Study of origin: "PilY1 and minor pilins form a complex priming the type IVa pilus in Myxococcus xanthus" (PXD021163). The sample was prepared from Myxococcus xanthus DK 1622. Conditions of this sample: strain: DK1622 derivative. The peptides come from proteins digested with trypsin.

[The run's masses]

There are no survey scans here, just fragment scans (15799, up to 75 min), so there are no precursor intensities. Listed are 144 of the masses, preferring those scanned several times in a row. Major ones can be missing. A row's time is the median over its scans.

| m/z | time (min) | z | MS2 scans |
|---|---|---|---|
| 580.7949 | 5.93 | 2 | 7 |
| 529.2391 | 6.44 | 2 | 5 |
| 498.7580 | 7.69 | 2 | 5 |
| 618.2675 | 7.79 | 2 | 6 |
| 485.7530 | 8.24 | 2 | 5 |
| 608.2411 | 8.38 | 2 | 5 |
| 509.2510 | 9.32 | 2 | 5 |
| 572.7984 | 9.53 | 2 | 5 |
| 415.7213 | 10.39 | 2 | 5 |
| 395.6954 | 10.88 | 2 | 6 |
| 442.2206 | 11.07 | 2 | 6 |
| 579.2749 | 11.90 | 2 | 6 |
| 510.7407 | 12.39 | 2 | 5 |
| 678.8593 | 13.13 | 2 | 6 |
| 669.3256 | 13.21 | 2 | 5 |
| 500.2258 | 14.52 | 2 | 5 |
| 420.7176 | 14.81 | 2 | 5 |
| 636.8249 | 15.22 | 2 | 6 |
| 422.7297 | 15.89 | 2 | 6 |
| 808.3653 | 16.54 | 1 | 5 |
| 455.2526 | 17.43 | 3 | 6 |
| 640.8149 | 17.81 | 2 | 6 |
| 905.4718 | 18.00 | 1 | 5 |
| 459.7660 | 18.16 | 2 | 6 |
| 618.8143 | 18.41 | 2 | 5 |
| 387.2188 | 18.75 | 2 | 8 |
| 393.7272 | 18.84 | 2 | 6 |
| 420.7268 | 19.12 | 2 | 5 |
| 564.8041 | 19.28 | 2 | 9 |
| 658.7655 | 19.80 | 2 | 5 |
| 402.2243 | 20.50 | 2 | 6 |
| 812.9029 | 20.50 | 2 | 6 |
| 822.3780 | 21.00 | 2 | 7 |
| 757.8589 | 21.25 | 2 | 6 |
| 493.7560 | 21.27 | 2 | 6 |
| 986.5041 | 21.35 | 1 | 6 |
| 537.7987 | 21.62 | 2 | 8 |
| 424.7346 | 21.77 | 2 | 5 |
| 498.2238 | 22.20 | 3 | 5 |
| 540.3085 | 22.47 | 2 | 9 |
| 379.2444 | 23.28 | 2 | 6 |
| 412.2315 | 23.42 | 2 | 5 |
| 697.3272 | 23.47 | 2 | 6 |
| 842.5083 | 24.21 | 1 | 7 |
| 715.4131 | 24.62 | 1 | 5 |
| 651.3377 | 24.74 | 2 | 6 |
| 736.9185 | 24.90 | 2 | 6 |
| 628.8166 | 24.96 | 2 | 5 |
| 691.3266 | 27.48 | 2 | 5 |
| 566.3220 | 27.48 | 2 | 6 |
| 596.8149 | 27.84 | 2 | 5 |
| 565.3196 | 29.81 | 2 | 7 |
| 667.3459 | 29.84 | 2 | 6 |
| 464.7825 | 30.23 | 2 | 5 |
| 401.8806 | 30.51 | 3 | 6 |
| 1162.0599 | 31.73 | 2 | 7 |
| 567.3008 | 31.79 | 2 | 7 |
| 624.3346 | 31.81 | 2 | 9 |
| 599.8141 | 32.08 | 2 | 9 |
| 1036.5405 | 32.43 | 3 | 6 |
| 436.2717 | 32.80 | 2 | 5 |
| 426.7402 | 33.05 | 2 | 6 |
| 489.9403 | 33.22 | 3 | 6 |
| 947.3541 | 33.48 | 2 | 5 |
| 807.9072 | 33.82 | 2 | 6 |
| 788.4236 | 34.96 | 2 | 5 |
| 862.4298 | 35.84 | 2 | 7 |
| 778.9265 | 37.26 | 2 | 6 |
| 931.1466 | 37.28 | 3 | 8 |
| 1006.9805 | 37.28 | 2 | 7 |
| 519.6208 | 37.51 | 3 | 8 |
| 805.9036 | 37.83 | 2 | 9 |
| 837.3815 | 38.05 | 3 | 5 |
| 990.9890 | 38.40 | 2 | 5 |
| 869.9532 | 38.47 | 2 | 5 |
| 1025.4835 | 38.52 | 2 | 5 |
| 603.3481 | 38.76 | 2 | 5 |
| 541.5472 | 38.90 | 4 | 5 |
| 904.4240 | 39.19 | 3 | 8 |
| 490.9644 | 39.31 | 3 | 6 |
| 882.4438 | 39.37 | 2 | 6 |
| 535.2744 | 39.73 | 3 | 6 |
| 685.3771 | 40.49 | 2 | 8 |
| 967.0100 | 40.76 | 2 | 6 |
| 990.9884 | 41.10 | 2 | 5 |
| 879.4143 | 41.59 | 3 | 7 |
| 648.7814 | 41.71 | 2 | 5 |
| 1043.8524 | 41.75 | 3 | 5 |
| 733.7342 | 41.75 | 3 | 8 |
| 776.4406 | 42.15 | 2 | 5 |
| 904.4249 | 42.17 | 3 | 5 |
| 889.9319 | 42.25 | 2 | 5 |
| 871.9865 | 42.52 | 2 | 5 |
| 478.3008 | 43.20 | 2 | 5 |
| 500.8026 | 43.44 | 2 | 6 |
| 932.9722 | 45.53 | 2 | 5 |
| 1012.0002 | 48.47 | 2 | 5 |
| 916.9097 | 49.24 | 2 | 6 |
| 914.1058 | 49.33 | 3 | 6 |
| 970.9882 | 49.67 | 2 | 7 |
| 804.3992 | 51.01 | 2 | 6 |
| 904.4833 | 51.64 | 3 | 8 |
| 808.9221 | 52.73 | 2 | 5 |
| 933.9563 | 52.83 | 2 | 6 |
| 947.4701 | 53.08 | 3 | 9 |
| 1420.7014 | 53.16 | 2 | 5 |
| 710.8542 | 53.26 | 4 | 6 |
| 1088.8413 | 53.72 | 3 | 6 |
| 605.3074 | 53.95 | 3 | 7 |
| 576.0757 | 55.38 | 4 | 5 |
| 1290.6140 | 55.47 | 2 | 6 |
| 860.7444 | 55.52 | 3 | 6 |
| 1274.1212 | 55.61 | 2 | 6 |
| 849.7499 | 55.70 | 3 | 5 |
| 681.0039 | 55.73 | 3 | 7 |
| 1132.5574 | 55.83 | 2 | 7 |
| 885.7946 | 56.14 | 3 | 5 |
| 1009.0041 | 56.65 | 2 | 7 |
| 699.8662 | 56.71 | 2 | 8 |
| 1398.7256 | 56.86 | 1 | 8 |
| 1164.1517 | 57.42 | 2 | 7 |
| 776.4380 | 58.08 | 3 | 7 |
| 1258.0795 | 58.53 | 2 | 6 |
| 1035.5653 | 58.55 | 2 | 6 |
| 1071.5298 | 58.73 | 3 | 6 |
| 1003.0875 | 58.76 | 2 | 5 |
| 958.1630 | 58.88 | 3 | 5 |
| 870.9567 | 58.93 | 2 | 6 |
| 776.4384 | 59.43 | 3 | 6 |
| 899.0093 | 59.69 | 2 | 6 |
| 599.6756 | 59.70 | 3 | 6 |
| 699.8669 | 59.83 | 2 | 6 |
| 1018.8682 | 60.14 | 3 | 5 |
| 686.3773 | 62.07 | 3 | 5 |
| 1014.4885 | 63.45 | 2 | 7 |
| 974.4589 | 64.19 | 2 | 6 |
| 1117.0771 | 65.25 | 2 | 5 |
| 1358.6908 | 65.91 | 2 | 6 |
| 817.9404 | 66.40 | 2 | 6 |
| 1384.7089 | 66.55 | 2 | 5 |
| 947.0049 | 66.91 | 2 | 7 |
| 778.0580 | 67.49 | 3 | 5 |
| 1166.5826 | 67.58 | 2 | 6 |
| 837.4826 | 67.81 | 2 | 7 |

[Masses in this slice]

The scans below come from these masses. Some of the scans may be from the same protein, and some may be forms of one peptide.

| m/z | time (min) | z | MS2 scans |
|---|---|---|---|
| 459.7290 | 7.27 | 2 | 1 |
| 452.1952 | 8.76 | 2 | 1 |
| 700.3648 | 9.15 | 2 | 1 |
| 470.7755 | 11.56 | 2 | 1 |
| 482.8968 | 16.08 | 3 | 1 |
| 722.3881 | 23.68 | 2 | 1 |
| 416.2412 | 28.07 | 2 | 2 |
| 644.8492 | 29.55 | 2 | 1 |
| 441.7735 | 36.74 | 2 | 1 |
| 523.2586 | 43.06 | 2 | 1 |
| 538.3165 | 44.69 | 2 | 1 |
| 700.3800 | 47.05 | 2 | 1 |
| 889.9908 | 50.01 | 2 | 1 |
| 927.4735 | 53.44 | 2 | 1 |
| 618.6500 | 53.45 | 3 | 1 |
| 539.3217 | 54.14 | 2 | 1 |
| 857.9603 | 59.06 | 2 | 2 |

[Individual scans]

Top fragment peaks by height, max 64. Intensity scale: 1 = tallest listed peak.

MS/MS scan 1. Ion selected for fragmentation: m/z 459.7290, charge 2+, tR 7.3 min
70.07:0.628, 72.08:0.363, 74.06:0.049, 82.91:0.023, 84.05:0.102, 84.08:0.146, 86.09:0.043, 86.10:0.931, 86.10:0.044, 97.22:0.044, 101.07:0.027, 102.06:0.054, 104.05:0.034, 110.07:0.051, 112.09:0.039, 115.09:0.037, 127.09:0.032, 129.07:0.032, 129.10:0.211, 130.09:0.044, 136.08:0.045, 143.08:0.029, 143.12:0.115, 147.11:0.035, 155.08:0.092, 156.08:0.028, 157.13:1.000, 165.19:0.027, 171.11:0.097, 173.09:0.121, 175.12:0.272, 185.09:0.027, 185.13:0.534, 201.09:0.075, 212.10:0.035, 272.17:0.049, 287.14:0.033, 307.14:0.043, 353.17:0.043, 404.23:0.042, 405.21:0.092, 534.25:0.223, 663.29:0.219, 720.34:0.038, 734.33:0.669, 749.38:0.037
Candidate: ALAEETER [confident, 99%]
Protein: Patatin-like phospholipase family protein (MXAN_3780, Q1D5W1)
Explained peaks: 74.06 is T immonium, 84.05 is E-H2O immonium, 86.10 is L/I immonium, 102.06 is E immonium, 112.09 is R-NH3 immonium, 157.13 is a2, 173.09 is int. AE-CO, 175.12 is y1, 185.13 is b2, 201.09 is int. AE, 287.14 is y2-NH3, 405.21 is y3, 534.25 is y4, 663.29 is y5, 734.33 is y6

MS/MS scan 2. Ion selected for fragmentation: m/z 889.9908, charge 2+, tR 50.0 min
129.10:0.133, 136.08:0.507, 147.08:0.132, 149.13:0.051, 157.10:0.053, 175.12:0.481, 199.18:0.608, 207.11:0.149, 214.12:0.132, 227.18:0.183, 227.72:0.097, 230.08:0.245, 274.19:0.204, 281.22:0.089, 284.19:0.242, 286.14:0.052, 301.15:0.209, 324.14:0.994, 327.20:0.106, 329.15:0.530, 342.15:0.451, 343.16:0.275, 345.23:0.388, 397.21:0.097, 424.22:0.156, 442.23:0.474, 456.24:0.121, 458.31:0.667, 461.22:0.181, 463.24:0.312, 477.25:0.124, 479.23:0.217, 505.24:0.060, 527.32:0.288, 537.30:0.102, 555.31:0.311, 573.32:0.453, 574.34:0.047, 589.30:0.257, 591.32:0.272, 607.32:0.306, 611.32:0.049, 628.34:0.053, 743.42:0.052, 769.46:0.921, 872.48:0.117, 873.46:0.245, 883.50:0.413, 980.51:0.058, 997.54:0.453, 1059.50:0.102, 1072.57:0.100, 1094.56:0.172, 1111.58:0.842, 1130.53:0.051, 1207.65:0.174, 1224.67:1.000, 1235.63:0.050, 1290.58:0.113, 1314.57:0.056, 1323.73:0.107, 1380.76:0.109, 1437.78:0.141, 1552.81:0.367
Candidate: LIDGGVLNNNPVDLAVR [confident, 99%]
Protein: Patatin-like phospholipase family protein (MXAN_3780, Q1D5W1)
Explained peaks: 129.10 is int. GV-CO, 157.10 is int. GV, 175.12 is y1, 199.18 is a2, 214.12 is int. GGV, 227.18 is b2, 230.08 is int. DGG, 274.19 is y2, 286.14 is int. IDG, 327.20 is int. VLN, 329.15 is int. DGGV, 343.16 is int. IDGG, 345.23 is y3, 456.24 is b5, 458.31 is y4, 527.32 is a6, 537.30 is b6-H2O, 555.31 is b6, 769.46 is y7, 883.50 is y8, 980.51 is y9-NH3, 997.54 is y9, 1094.56 is y10-NH3, 1111.58 is y10, 1207.65 is y11-NH3, 1224.67 is y11, 1323.73 is y12, 1380.76 is y13, 1437.78 is y14, 1552.81 is y15

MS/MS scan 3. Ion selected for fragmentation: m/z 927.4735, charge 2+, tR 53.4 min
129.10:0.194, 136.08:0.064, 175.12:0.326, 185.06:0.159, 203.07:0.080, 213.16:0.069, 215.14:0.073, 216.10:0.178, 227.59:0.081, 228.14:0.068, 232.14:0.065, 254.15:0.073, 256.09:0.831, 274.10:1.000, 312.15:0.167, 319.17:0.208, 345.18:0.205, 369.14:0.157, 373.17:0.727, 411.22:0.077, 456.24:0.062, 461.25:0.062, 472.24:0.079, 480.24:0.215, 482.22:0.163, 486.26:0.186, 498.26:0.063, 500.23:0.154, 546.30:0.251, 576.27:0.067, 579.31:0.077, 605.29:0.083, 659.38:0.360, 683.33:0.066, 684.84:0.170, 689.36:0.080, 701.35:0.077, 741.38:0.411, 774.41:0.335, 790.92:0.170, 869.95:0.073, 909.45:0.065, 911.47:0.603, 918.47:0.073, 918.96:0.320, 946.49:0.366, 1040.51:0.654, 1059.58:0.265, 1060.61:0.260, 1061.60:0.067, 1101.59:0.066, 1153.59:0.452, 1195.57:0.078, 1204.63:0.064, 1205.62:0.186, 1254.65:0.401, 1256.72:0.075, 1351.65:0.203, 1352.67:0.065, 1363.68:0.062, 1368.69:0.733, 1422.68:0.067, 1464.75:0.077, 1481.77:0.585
Candidate: DSAVLNTLEHDINLSGR [confident, 99%]
Protein: Patatin-like phospholipase family protein (MXAN_3780, Q1D5W1)
Explained peaks: 175.12 is y1, 185.06 is b2-H2O, 203.07 is b2, 213.16 is int. VL, 215.14 is int. TL, 216.10 is int. NT, 228.14 is int. LN, 232.14 is y2, 256.09 is b3-H2O, 274.10 is b3, 319.17 is y3, 345.18 is a4, 373.17 is b4, 456.24 is y8²⁺, 486.26 is b5, 546.30 is y5, 659.38 is y6, 683.33 is b7-H2O, 684.84 is y12²⁺, 701.35 is b7, 741.38 is y13²⁺, 774.41 is y7, 790.92 is y14²⁺, 869.95 is y16²⁺, 911.47 is y8, 918.47 is precursor-H2O²⁺, 918.96 is precursor-NH3²⁺, 1040.51 is y9, 1153.59 is y10, 1195.57 is b11, 1254.65 is y11, 1351.65 is y12-NH3, 1368.69 is y12, 1422.68 is b13, 1464.75 is y13-NH3, 1481.77 is y13

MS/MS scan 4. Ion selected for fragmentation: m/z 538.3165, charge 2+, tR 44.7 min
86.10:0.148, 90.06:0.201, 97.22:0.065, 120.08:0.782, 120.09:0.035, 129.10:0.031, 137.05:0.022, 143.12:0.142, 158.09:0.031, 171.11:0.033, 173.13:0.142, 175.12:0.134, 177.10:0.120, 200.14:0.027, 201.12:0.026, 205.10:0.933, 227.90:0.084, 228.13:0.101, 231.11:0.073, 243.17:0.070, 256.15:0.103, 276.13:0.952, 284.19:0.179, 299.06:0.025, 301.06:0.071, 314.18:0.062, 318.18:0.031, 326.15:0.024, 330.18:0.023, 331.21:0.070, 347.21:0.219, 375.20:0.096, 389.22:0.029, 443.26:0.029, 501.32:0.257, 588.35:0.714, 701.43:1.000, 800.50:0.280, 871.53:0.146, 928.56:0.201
Candidate: FGAVLSGLGVR [confident, 99%]
Protein: Patatin-like phospholipase family protein (MXAN_3780, Q1D5W1)
Explained peaks: 86.10 is L/I immonium, 120.08 is F immonium, 143.12 is int. AV-CO, 158.09 is y1-NH3, 171.11 is int. AV, 173.13 is int. LS-CO, 175.12 is y1, 177.10 is a2, 201.12 is int. LS, 205.10 is b2, 228.13 is int. GAV, 276.13 is b3, 314.18 is y3-NH3, 331.21 is y3, 347.21 is a4, 375.20 is b4, 501.32 is y5, 588.35 is y6, 701.43 is y7, 800.50 is y8, 871.53 is y9, 928.56 is y10

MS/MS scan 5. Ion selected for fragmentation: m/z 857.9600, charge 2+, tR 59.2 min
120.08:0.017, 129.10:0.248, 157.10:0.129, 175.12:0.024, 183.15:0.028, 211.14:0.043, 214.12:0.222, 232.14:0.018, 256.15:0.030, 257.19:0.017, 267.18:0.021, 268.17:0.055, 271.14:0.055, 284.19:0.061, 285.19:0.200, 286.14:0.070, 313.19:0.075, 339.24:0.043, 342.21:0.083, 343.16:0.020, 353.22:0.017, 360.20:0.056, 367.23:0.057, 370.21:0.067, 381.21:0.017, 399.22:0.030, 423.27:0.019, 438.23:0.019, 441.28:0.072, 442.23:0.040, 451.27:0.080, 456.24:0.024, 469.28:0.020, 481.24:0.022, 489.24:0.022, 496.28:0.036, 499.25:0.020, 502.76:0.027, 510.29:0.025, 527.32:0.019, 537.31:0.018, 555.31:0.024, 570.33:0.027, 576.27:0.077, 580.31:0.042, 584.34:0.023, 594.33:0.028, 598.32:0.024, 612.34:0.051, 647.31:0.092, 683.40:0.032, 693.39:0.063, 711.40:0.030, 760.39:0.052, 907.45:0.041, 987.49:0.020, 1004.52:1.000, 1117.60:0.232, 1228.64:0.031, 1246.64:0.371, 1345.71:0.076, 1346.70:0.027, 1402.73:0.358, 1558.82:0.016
Candidate: GVGVGVELPFLASEQGR [confident, 99%]
Protein: Patatin-like phospholipase family protein (MXAN_3780, Q1D5W1)
Explained peaks: 120.08 is F immonium, 129.10 is a2, 157.10 is b2, 175.12 is y1, 183.15 is int. LP-CO, 211.14 is int. LP, 214.12 is b3, 232.14 is y2, 285.19 is a4, 286.14 is int. GVE, 313.19 is b4, 342.21 is a5, 360.20 is y3, 370.21 is b5, 399.22 is int. GVEL, 441.28 is a6, 451.27 is b6-H2O, 469.28 is b6, 489.24 is y4, 502.76 is y9²⁺, 570.33 is a7, 576.27 is y5, 580.31 is b7-H2O, 598.32 is b7, 647.31 is y6, 683.40 is a8, 693.39 is b8-H2O, 711.40 is b8, 760.39 is y7, 987.49 is y9-NH3, 1004.52 is y9, 1117.60 is y10, 1228.64 is y11-H2O, 1246.64 is y11, 1345.71 is y12, 1402.73 is y13, 1558.82 is y15

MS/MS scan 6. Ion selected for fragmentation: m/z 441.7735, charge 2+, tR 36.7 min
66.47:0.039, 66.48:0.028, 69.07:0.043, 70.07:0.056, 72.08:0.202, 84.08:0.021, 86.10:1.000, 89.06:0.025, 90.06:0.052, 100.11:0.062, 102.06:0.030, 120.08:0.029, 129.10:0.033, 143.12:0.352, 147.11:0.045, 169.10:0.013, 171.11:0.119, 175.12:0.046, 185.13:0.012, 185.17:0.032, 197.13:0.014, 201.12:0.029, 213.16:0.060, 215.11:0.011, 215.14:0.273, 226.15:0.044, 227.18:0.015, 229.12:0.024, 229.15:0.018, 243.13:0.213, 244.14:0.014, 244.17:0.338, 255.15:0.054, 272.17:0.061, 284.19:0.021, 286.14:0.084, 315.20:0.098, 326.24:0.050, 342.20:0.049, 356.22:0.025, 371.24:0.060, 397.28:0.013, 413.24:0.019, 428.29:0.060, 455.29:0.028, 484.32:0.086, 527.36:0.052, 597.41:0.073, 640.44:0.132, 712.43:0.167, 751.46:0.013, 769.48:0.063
Candidate: AVDLLVPR [confident, 99%]
Protein: Patatin-like phospholipase family protein (MXAN_3780, Q1D5W1)
Explained peaks: 70.07 is P immonium, 72.08 is V immonium, 86.10 is L/I immonium, 143.12 is a2, 171.11 is b2, 175.12 is y1, 185.17 is int. LV-CO, 197.13 is int. VP, 201.12 is int. DL-CO, 213.16 is int. LV, 227.18 is int. LL, 229.12 is int. DL, 255.15 is y2-NH3, 272.17 is y2, 286.14 is b3, 326.24 is int. LLV, 342.20 is int. DLL, 371.24 is y3, 484.32 is y4, 597.41 is y5, 712.43 is y6
Probable second peptide in the scan: IEIVLAPK, 2+, precursor 441.79. Ions: 147.11 is y1, 243.13 is b2, 244.17 is y2, 315.20 is y3, 356.22 is b3, 428.29 is y4, 455.29 is b4, 527.36 is y5, 640.44 is y6, 769.48 is y7

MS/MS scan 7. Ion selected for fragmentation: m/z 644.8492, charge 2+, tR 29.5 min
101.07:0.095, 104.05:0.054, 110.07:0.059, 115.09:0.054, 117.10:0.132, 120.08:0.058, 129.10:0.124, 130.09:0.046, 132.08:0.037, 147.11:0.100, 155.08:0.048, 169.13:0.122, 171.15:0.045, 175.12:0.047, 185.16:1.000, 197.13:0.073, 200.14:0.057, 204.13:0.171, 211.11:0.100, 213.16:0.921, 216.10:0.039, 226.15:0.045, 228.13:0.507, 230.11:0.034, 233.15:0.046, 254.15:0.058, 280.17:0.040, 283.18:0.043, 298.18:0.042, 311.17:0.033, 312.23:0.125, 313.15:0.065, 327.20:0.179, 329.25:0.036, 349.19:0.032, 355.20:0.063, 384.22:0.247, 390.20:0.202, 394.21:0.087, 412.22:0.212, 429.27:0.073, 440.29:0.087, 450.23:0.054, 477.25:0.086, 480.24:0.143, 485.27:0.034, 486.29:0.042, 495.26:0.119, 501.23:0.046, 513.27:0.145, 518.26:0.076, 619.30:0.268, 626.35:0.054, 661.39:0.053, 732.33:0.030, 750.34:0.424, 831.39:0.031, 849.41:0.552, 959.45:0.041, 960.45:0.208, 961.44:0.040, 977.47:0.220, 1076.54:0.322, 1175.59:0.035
Candidate: LVVQVMTQGEGK [confident, 99%]
Protein: Patatin-like phospholipase family protein (MXAN_3780, Q1D5W1)
Explained peaks: 101.07 is Q immonium, 104.05 is M immonium, 129.10 is y1-H2O, 130.09 is y1-NH3, 147.11 is y1, 185.16 is a2, 200.14 is int. VQ-CO, 204.13 is y2, 213.16 is b2, 228.13 is int. VQ, 230.11 is int. TQ, 312.23 is b3, 327.20 is int. VVQ, 390.20 is y4, 440.29 is b4, 480.24 is y9-H2O²⁺, 501.23 is y5-NH3, 518.26 is y5, 619.30 is y6, 732.33 is y7-H2O, 750.34 is y7, 849.41 is y8, 959.45 is y9-H2O, 960.45 is y9-NH3, 977.47 is y9, 1076.54 is y10

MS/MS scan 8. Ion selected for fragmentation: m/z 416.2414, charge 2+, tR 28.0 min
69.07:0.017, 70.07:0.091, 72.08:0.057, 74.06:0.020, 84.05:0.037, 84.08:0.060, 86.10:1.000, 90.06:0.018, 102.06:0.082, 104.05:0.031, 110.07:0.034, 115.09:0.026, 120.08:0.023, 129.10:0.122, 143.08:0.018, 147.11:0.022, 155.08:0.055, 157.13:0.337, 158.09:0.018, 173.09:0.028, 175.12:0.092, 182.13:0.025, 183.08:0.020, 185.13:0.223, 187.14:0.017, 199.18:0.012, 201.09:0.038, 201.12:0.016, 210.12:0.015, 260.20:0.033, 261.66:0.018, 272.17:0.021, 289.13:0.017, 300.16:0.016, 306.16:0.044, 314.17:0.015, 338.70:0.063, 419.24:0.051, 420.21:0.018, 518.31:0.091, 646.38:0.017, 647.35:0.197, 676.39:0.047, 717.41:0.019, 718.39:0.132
Candidate: LAEVLMR [confident, 99%]
Protein: Lipoprotein (MXAN_4743, Q1D368)
Explained peaks: 72.08 is V immonium, 84.05 is E-H2O immonium, 86.10 is L/I immonium, 102.06 is E immonium, 104.05 is M immonium, 157.13 is a2, 158.09 is y1-NH3, 173.09 is int. AE-CO, 175.12 is y1, 183.08 is int. AE-H2O, 185.13 is b2, 201.09 is int. AE, 289.13 is y2-NH3, 300.16 is int. AEV, 306.16 is y2, 314.17 is b3, 419.24 is y3, 518.31 is y4, 647.35 is y5, 718.39 is y6

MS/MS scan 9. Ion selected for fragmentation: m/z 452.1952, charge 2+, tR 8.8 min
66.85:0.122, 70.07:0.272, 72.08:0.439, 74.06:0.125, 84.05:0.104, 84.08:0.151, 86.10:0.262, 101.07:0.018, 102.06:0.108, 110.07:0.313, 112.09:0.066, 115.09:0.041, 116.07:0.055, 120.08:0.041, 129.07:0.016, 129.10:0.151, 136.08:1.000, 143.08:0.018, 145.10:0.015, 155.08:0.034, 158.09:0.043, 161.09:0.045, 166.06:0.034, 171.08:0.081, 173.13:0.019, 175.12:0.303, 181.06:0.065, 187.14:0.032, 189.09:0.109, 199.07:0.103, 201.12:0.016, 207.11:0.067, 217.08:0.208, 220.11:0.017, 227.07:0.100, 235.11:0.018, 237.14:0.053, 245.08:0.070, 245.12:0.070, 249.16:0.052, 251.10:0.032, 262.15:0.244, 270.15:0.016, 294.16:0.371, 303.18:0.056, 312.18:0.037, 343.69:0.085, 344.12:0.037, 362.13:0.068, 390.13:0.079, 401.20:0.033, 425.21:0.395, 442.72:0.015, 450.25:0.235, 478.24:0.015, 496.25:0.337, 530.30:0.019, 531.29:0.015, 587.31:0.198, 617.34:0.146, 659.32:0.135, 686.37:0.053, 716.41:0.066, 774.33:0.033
Candidate: EDYAYSR [confident, 99%]
Protein: Patatin-like phospholipase family protein (MXAN_3780, Q1D5W1)
Explained peaks: 84.05 is E-H2O immonium, 102.06 is a1, 112.09 is R-NH3 immonium, 136.08 is Y immonium, 158.09 is y1-NH3, 175.12 is y1, 207.11 is int. YA-CO, 217.08 is a2, 227.07 is b2-H2O, 235.11 is int. YA, 245.08 is b2, 245.12 is y2-NH3, 251.10 is int. YS, 262.15 is y2, 390.13 is b3-H2O, 425.21 is y3, 478.24 is y4-H2O, 496.25 is y4, 659.32 is y5, 774.33 is y6

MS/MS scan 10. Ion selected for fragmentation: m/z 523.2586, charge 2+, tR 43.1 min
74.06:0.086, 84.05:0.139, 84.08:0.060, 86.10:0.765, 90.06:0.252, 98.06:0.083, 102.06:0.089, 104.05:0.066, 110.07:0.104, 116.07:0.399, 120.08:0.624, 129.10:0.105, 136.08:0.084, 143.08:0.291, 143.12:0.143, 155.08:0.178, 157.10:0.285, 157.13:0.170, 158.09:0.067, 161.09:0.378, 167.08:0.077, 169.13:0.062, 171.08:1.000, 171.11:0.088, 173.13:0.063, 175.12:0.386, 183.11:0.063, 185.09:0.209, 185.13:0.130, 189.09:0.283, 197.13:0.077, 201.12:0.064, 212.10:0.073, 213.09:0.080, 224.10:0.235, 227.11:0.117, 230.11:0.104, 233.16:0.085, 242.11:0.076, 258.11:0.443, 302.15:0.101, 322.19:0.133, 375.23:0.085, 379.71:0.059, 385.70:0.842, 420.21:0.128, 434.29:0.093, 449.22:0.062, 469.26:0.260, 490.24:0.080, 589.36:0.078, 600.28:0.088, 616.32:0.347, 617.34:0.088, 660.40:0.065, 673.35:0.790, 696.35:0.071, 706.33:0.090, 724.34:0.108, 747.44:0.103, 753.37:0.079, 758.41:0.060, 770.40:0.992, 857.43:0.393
Candidate: STSPGFFFR [confident, 99%]
Protein: Lipoprotein (MXAN_4743, Q1D368)
Explained peaks: 74.06 is T immonium, 120.08 is F immonium, 155.08 is int. PG, 157.10 is int. SP-CO, 158.09 is y1-NH3, 161.09 is a2, 167.08 is int. SP-H2O, 171.08 is b2-H2O, 175.12 is y1, 185.09 is int. SP, 189.09 is b2, 224.10 is int. SPG-H2O, 242.11 is int. SPG, 258.11 is b3-H2O, 302.15 is int. PGF, 322.19 is y2, 385.70 is y6²⁺, 420.21 is y7-H2O²⁺, 449.22 is int. PGFF, 469.26 is y3, 616.32 is y4, 673.35 is y5, 753.37 is y6-NH3, 770.40 is y6, 857.43 is y7
Probable second peptide in the scan: GRFEFSPSATLSLR, 3+, precursor 523.28. Ions: 375.23 is y3, 490.24 is b4, 589.36 is y5, 660.40 is y6, 724.34 is b6

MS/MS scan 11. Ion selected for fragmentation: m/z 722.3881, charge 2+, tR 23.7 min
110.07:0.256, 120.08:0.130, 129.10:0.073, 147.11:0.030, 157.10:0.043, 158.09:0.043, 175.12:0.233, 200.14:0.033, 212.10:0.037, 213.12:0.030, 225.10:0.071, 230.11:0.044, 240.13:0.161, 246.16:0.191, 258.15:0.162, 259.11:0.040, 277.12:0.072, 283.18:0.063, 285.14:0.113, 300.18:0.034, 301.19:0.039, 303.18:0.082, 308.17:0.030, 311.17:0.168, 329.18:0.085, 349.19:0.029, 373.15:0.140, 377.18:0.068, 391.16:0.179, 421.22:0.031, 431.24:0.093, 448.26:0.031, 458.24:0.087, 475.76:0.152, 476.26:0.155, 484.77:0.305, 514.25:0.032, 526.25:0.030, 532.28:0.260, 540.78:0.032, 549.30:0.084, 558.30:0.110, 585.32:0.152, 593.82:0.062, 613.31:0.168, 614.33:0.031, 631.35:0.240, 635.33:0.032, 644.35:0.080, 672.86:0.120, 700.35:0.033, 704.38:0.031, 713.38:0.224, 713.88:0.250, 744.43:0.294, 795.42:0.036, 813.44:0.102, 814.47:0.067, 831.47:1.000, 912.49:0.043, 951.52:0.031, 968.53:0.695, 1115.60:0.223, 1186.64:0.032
Candidate: VGTAFHSLVTQQR [confident, 99%]
Protein: Patatin-like phospholipase family protein (MXAN_3780, Q1D5W1)
Explained peaks: 110.07 is H immonium, 120.08 is F immonium, 129.10 is a2, 157.10 is b2, 158.09 is y1-NH3, 175.12 is y1, 212.10 is int. TQ-H2O, 225.10 is int. HS, 230.11 is int. TQ, 240.13 is b3-H2O, 258.15 is b3, 285.14 is int. FH, 301.19 is a4, 303.18 is y2, 311.17 is b4-H2O, 329.18 is b4, 377.18 is int. GTAF, 431.24 is y3, 448.26 is a5, 458.24 is b5-H2O, 475.76 is y8-H2O²⁺, 476.26 is b5, 484.77 is y8²⁺, 532.28 is y4, 549.30 is y9-H2O²⁺, 558.30 is y9²⁺, 585.32 is y10-NH3²⁺, 593.82 is y10²⁺, 613.31 is b6, 614.33 is y5-NH3, 631.35 is y5, 635.33 is b12²⁺, 644.35 is y11²⁺, 672.86 is y12²⁺, 700.35 is b7, 713.38 is precursor-H2O²⁺, 713.88 is precursor-NH3²⁺, 744.43 is y6, 795.42 is b8-H2O, 813.44 is b8, 831.47 is y7, 912.49 is b9, 951.52 is y8-NH3, 968.53 is y8, 1115.60 is y9, 1186.64 is y10

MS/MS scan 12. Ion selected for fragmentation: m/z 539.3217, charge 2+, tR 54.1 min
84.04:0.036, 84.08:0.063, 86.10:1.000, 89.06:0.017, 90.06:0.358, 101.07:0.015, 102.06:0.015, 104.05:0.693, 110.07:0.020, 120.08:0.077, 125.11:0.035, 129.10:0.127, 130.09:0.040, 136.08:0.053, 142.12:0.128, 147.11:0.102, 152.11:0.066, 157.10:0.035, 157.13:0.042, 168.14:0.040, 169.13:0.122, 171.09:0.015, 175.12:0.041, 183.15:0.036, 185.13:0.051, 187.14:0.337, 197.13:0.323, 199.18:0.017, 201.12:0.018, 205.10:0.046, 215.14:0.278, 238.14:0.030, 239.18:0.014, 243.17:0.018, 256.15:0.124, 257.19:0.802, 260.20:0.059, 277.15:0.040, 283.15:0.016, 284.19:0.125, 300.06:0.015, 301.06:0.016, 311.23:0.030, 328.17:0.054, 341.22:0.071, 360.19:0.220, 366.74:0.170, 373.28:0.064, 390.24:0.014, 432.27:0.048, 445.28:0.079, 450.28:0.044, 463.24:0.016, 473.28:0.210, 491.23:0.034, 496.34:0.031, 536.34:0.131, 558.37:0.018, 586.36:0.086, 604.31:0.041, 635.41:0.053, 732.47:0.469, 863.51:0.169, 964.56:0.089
Candidate: LTMPVYLLK [confident, 99%]
Protein: Patatin-like phospholipase family protein (MXAN_3780, Q1D5W1)
Explained peaks: 84.08 is K-NH3 immonium, 86.10 is L/I immonium, 104.05 is M immonium, 129.10 is y1-H2O, 130.09 is y1-NH3, 136.08 is Y immonium, 147.11 is y1, 187.14 is a2, 197.13 is b2-H2O, 215.14 is b2, 243.17 is y2-NH3, 260.20 is y2, 277.15 is int. YL, 328.17 is b3-H2O, 360.19 is int. PVY, 366.74 is y6²⁺, 373.28 is y3, 390.24 is int. YLL, 473.28 is int. PVYL, 491.23 is int. MPVY, 536.34 is y4, 586.36 is int. PVYLL, 635.41 is y5, 732.47 is y6, 863.51 is y7, 964.56 is y8

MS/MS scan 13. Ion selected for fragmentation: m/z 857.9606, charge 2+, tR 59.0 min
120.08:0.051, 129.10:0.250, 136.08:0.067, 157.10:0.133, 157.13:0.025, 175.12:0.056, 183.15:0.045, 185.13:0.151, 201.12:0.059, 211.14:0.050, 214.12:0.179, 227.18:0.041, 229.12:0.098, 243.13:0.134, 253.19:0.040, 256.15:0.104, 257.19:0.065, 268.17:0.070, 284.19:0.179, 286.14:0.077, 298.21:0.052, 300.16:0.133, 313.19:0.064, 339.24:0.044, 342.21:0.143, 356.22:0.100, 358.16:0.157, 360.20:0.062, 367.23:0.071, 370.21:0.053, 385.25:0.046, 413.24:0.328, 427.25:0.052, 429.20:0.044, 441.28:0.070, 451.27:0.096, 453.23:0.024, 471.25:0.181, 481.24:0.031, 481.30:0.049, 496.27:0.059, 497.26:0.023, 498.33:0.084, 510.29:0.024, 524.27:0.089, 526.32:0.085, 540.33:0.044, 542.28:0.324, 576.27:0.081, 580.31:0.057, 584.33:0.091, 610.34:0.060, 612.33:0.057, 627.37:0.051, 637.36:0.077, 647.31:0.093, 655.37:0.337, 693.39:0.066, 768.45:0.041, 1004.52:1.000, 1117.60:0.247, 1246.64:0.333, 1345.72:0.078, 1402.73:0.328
Same precursor as scan 5 and at about the same time. Shared peaks include that scan's y3, y5, y6, y9, y10, y11, y12 and y13.
Candidate: GVGVGVELPFLASEQGR [confident, 99%]
Protein: Patatin-like phospholipase family protein (MXAN_3780, Q1D5W1)
Explained peaks: 120.08 is F immonium, 129.10 is a2, 157.10 is b2, 157.13 is int. LA-CO, 175.12 is y1, 183.15 is int. LP-CO, 185.13 is int. LA, 201.12 is int. VE-CO, 211.14 is int. LP, 214.12 is b3, 229.12 is int. VE, 243.13 is int. EL, 286.14 is int. GVE, 313.19 is b4, 360.20 is y3, 370.21 is b5, 451.27 is b6-H2O, 576.27 is y5, 580.31 is b7-H2O, 647.31 is y6, 693.39 is b8-H2O, 1004.52 is y9, 1117.60 is y10, 1246.64 is y11, 1345.72 is y12, 1402.73 is y13

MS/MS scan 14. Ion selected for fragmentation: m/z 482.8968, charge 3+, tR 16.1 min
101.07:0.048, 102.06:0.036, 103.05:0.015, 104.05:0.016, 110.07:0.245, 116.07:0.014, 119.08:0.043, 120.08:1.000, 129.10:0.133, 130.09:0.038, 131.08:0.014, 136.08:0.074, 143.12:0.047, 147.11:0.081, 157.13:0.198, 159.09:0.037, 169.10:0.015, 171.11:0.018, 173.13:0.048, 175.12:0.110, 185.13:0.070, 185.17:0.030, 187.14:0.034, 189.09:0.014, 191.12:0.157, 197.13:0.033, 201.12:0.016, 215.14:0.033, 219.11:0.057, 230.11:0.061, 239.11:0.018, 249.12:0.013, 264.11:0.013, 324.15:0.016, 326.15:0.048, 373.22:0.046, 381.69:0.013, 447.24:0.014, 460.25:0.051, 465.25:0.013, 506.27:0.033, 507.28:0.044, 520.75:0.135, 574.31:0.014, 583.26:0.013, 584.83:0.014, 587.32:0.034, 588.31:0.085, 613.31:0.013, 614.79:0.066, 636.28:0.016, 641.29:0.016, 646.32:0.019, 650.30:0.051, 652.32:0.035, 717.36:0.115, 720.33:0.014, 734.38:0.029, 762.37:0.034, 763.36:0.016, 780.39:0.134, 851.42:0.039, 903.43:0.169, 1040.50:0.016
Candidate: FASTHWEQSPTR [confident, 99%]
Protein: Uncharacterized protein (MXAN_0547, Q1DEV7)
Explained peaks: 101.07 is Q immonium, 102.06 is E immonium, 110.07 is H immonium, 120.08 is F immonium, 159.09 is W immonium, 175.12 is y1, 189.09 is int. ST, 191.12 is a2, 219.11 is b2, 239.11 is int. TH, 324.15 is int. HW, 326.15 is int. STH, 373.22 is y3, 460.25 is y4, 520.75 is y8²⁺, 588.31 is y5, 614.79 is y10²⁺, 641.29 is y11-H2O²⁺, 650.30 is y11²⁺, 717.36 is y6, 903.43 is y7, 1040.50 is y8

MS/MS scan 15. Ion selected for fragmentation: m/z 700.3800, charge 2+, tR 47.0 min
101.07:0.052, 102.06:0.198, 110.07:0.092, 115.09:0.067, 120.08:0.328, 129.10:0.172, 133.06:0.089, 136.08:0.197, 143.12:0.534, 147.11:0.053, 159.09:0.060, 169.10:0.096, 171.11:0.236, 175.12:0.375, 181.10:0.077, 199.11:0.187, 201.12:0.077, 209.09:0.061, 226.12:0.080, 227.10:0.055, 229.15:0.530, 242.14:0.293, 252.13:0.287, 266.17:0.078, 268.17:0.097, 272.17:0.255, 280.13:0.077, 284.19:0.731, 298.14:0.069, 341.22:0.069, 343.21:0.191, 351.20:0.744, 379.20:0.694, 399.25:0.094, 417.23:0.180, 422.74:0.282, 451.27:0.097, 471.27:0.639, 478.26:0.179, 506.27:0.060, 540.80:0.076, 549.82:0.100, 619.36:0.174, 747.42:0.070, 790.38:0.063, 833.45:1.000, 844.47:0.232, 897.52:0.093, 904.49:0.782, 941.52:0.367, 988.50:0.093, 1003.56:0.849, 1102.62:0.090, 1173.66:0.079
Candidate: EPAVVAPGLDYLR [confident, 99%]
Protein: MATE efflux family protein (MXAN_6804, Q1CXF2)
Explained peaks: 102.06 is a1, 136.08 is Y immonium, 143.12 is int. AV-CO, 169.10 is int. PA, 171.11 is int. AV, 175.12 is y1, 199.11 is a2, 209.09 is b2-H2O, 226.12 is int. APG, 227.10 is b2, 268.17 is int. PAV, 280.13 is b3-H2O, 298.14 is b3, 341.22 is int. AVVA, 379.20 is b4-H2O, 417.23 is y7²⁺, 451.27 is y3, 478.26 is b5-H2O, 833.45 is y7, 904.49 is y8, 1003.56 is y9, 1102.62 is y10, 1173.66 is y11

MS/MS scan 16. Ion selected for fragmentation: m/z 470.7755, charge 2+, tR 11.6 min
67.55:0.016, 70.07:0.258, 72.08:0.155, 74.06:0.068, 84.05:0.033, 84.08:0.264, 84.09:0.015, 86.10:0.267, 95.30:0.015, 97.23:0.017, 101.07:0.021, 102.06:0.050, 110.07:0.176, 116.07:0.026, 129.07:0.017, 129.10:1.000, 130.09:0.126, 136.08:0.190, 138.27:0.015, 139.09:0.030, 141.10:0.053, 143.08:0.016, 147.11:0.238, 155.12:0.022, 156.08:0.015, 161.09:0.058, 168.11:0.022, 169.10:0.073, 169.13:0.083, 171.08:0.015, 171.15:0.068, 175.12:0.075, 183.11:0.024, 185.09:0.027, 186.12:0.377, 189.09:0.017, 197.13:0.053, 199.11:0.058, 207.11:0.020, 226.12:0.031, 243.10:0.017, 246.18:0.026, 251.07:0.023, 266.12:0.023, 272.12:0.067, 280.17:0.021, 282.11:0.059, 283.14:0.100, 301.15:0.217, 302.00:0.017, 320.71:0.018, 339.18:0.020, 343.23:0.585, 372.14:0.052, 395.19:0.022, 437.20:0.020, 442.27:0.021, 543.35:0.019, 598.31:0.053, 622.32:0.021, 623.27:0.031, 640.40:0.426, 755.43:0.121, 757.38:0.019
Candidate: GKDPSIPVK [confident, 99%]
Protein: Proton/peptide symporter family protein (MXAN_2607, Q1D947)
Explained peaks: 70.07 is P immonium, 72.08 is V immonium, 84.08 is K-NH3 immonium, 86.10 is L/I immonium, 129.10 is y1-H2O, 130.09 is y1-NH3, 147.11 is y1, 168.11 is b2-H2O, 169.10 is b2-NH3, 169.13 is int. PV-CO, 185.09 is int. PS, 186.12 is b2, 197.13 is int. PV, 246.18 is y2, 283.14 is b3-H2O, 301.15 is b3, 320.71 is y6²⁺, 339.18 is b7-H2O²⁺, 343.23 is y3, 442.27 is y8²⁺, 543.35 is y5, 598.31 is b6, 640.40 is y6, 755.43 is y7

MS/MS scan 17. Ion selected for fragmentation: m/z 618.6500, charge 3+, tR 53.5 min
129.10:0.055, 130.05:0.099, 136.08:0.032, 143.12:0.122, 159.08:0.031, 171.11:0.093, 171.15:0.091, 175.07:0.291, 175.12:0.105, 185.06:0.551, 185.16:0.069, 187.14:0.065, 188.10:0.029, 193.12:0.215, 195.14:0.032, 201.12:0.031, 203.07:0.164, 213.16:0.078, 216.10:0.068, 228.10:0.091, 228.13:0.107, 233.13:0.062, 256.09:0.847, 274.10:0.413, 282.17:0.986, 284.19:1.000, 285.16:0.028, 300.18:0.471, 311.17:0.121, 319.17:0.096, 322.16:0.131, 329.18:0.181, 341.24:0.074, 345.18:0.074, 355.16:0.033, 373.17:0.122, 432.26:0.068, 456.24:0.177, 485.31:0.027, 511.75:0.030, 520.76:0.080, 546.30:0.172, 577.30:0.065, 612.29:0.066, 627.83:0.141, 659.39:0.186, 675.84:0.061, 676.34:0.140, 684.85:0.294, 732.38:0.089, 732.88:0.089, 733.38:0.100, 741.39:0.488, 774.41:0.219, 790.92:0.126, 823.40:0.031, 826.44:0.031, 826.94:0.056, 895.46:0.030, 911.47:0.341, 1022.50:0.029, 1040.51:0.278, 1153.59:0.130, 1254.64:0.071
The same neutral mass as scan 3, at another charge and at about the same time. Recurring here: scan 3's y8, y8²⁺, y9, y10, y11, y12²⁺, y13²⁺ and y14²⁺.
Candidate: DSAVLNTLEHDINLSGR [confident, 99%]
Protein: Patatin-like phospholipase family protein (MXAN_3780, Q1D5W1)
Explained peaks: 143.12 is int. AV-CO, 159.08 is int. SA, 171.11 is int. AV, 175.07 is a2, 175.12 is y1, 185.06 is b2-H2O, 185.16 is int. VL-CO, 188.10 is int. NT-CO, 201.12 is int. LS, 203.07 is b2, 213.16 is int. VL, 216.10 is int. NT, 228.13 is int. LN, 256.09 is b3-H2O, 274.10 is b3, 311.17 is int. LNT-H2O, 319.17 is y3, 329.18 is int. LNT, 345.18 is a4, 355.16 is b4-H2O, 373.17 is b4, 432.26 is y4, 456.24 is y8²⁺, 511.75 is y9-H2O²⁺, 520.76 is y9²⁺, 546.30 is y5, 577.30 is y10²⁺, 627.83 is y11²⁺, 659.39 is y6, 675.84 is y12-H2O²⁺, 676.34 is y12-NH3²⁺, 684.85 is y12²⁺, 732.38 is y13-H2O²⁺, 732.88 is y13-NH3²⁺, 733.38 is y13-NH3²⁺ 13C, 741.39 is y13²⁺, 774.41 is y7, 790.92 is y14²⁺, 826.44 is y15²⁺, 826.94 is y15²⁺ 13C, 911.47 is y8, 1022.50 is y9-H2O, 1040.51 is y9, 1153.59 is y10, 1254.64 is y11

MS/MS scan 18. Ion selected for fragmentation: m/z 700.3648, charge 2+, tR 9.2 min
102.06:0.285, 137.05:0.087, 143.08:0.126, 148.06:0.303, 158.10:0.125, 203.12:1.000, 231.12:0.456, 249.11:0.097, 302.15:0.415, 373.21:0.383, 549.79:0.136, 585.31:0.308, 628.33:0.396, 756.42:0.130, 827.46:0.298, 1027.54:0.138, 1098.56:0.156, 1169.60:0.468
Candidate: MVAAAEAKPGTPEK [probable, 90%]
Protein: Proton/peptide symporter family protein (MXAN_2607, Q1D947)
Explained peaks: 102.06 is E immonium, 143.08 is int. AA, 203.12 is a2, 231.12 is b2, 302.15 is b3, 373.21 is y3, 549.79 is y11²⁺, 585.31 is y12²⁺, 628.33 is y6, 756.42 is y7, 827.46 is y8, 1027.54 is b11, 1098.56 is y11, 1169.60 is y12

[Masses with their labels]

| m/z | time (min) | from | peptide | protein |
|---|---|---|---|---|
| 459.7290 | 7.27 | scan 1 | ALAEETER | Patatin-like phospholipase family protein (Q1D5W1) |
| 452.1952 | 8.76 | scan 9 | EDYAYSR | Patatin-like phospholipase family protein (Q1D5W1) |
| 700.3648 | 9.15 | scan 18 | MVAAAEAKPGTPEK | Proton/peptide symporter family protein (Q1D947) |
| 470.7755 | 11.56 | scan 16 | GKDPSIPVK | Proton/peptide symporter family protein (Q1D947) |
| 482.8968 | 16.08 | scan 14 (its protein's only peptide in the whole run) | FASTHWEQSPTR | Uncharacterized protein (Q1DEV7) (rests on one peptide) |
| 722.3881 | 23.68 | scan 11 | VGTAFHSLVTQQR | Patatin-like phospholipase family protein (Q1D5W1) |
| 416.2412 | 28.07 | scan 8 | LAEVLMR | Lipoprotein (Q1D368) |
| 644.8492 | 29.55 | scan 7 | LVVQVMTQGEGK | Patatin-like phospholipase family protein (Q1D5W1) |
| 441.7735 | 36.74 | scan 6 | AVDLLVPR | Patatin-like phospholipase family protein (Q1D5W1) |
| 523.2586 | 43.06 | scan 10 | STSPGFFFR | Lipoprotein (Q1D368) |
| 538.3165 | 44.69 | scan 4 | FGAVLSGLGVR | Patatin-like phospholipase family protein (Q1D5W1) |
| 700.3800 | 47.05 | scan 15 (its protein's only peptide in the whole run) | EPAVVAPGLDYLR | MATE efflux family protein (Q1CXF2) (rests on one peptide) |
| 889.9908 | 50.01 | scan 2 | LIDGGVLNNNPVDLAVR | Patatin-like phospholipase family protein (Q1D5W1) |
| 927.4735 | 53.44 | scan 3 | DSAVLNTLEHDINLSGR | Patatin-like phospholipase family protein (Q1D5W1) |
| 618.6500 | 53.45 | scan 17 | DSAVLNTLEHDINLSGR | Patatin-like phospholipase family protein (Q1D5W1) |
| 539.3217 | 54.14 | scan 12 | LTMPVYLLK | Patatin-like phospholipase family protein (Q1D5W1) |
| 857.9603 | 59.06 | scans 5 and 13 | GVGVGVELPFLASEQGR | Patatin-like phospholipase family protein (Q1D5W1) |

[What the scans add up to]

- Scans 1, 2, 3, 4, 5, 6, 7, 9, 11, 12, 13 and 17: 10 peptides of Patatin-like phospholipase family protein (MXAN_3780, Q1D5W1). These scans cover residues 142-149, 320-331, 417-433, 499-515, 566-573, 673-685, 722-745, 750-760 and 843-851 of its 881 residues.
- Scans 8 and 10: 2 peptides of Lipoprotein (MXAN_4743, Q1D368). These scans cover residues 120-128 and 176-182 of its 192 residues.
- Scans 16 and 18: 2 peptides of Proton/peptide symporter family protein (MXAN_2607, Q1D947). These scans cover residues 212-225 and 308-316 of its 462 residues.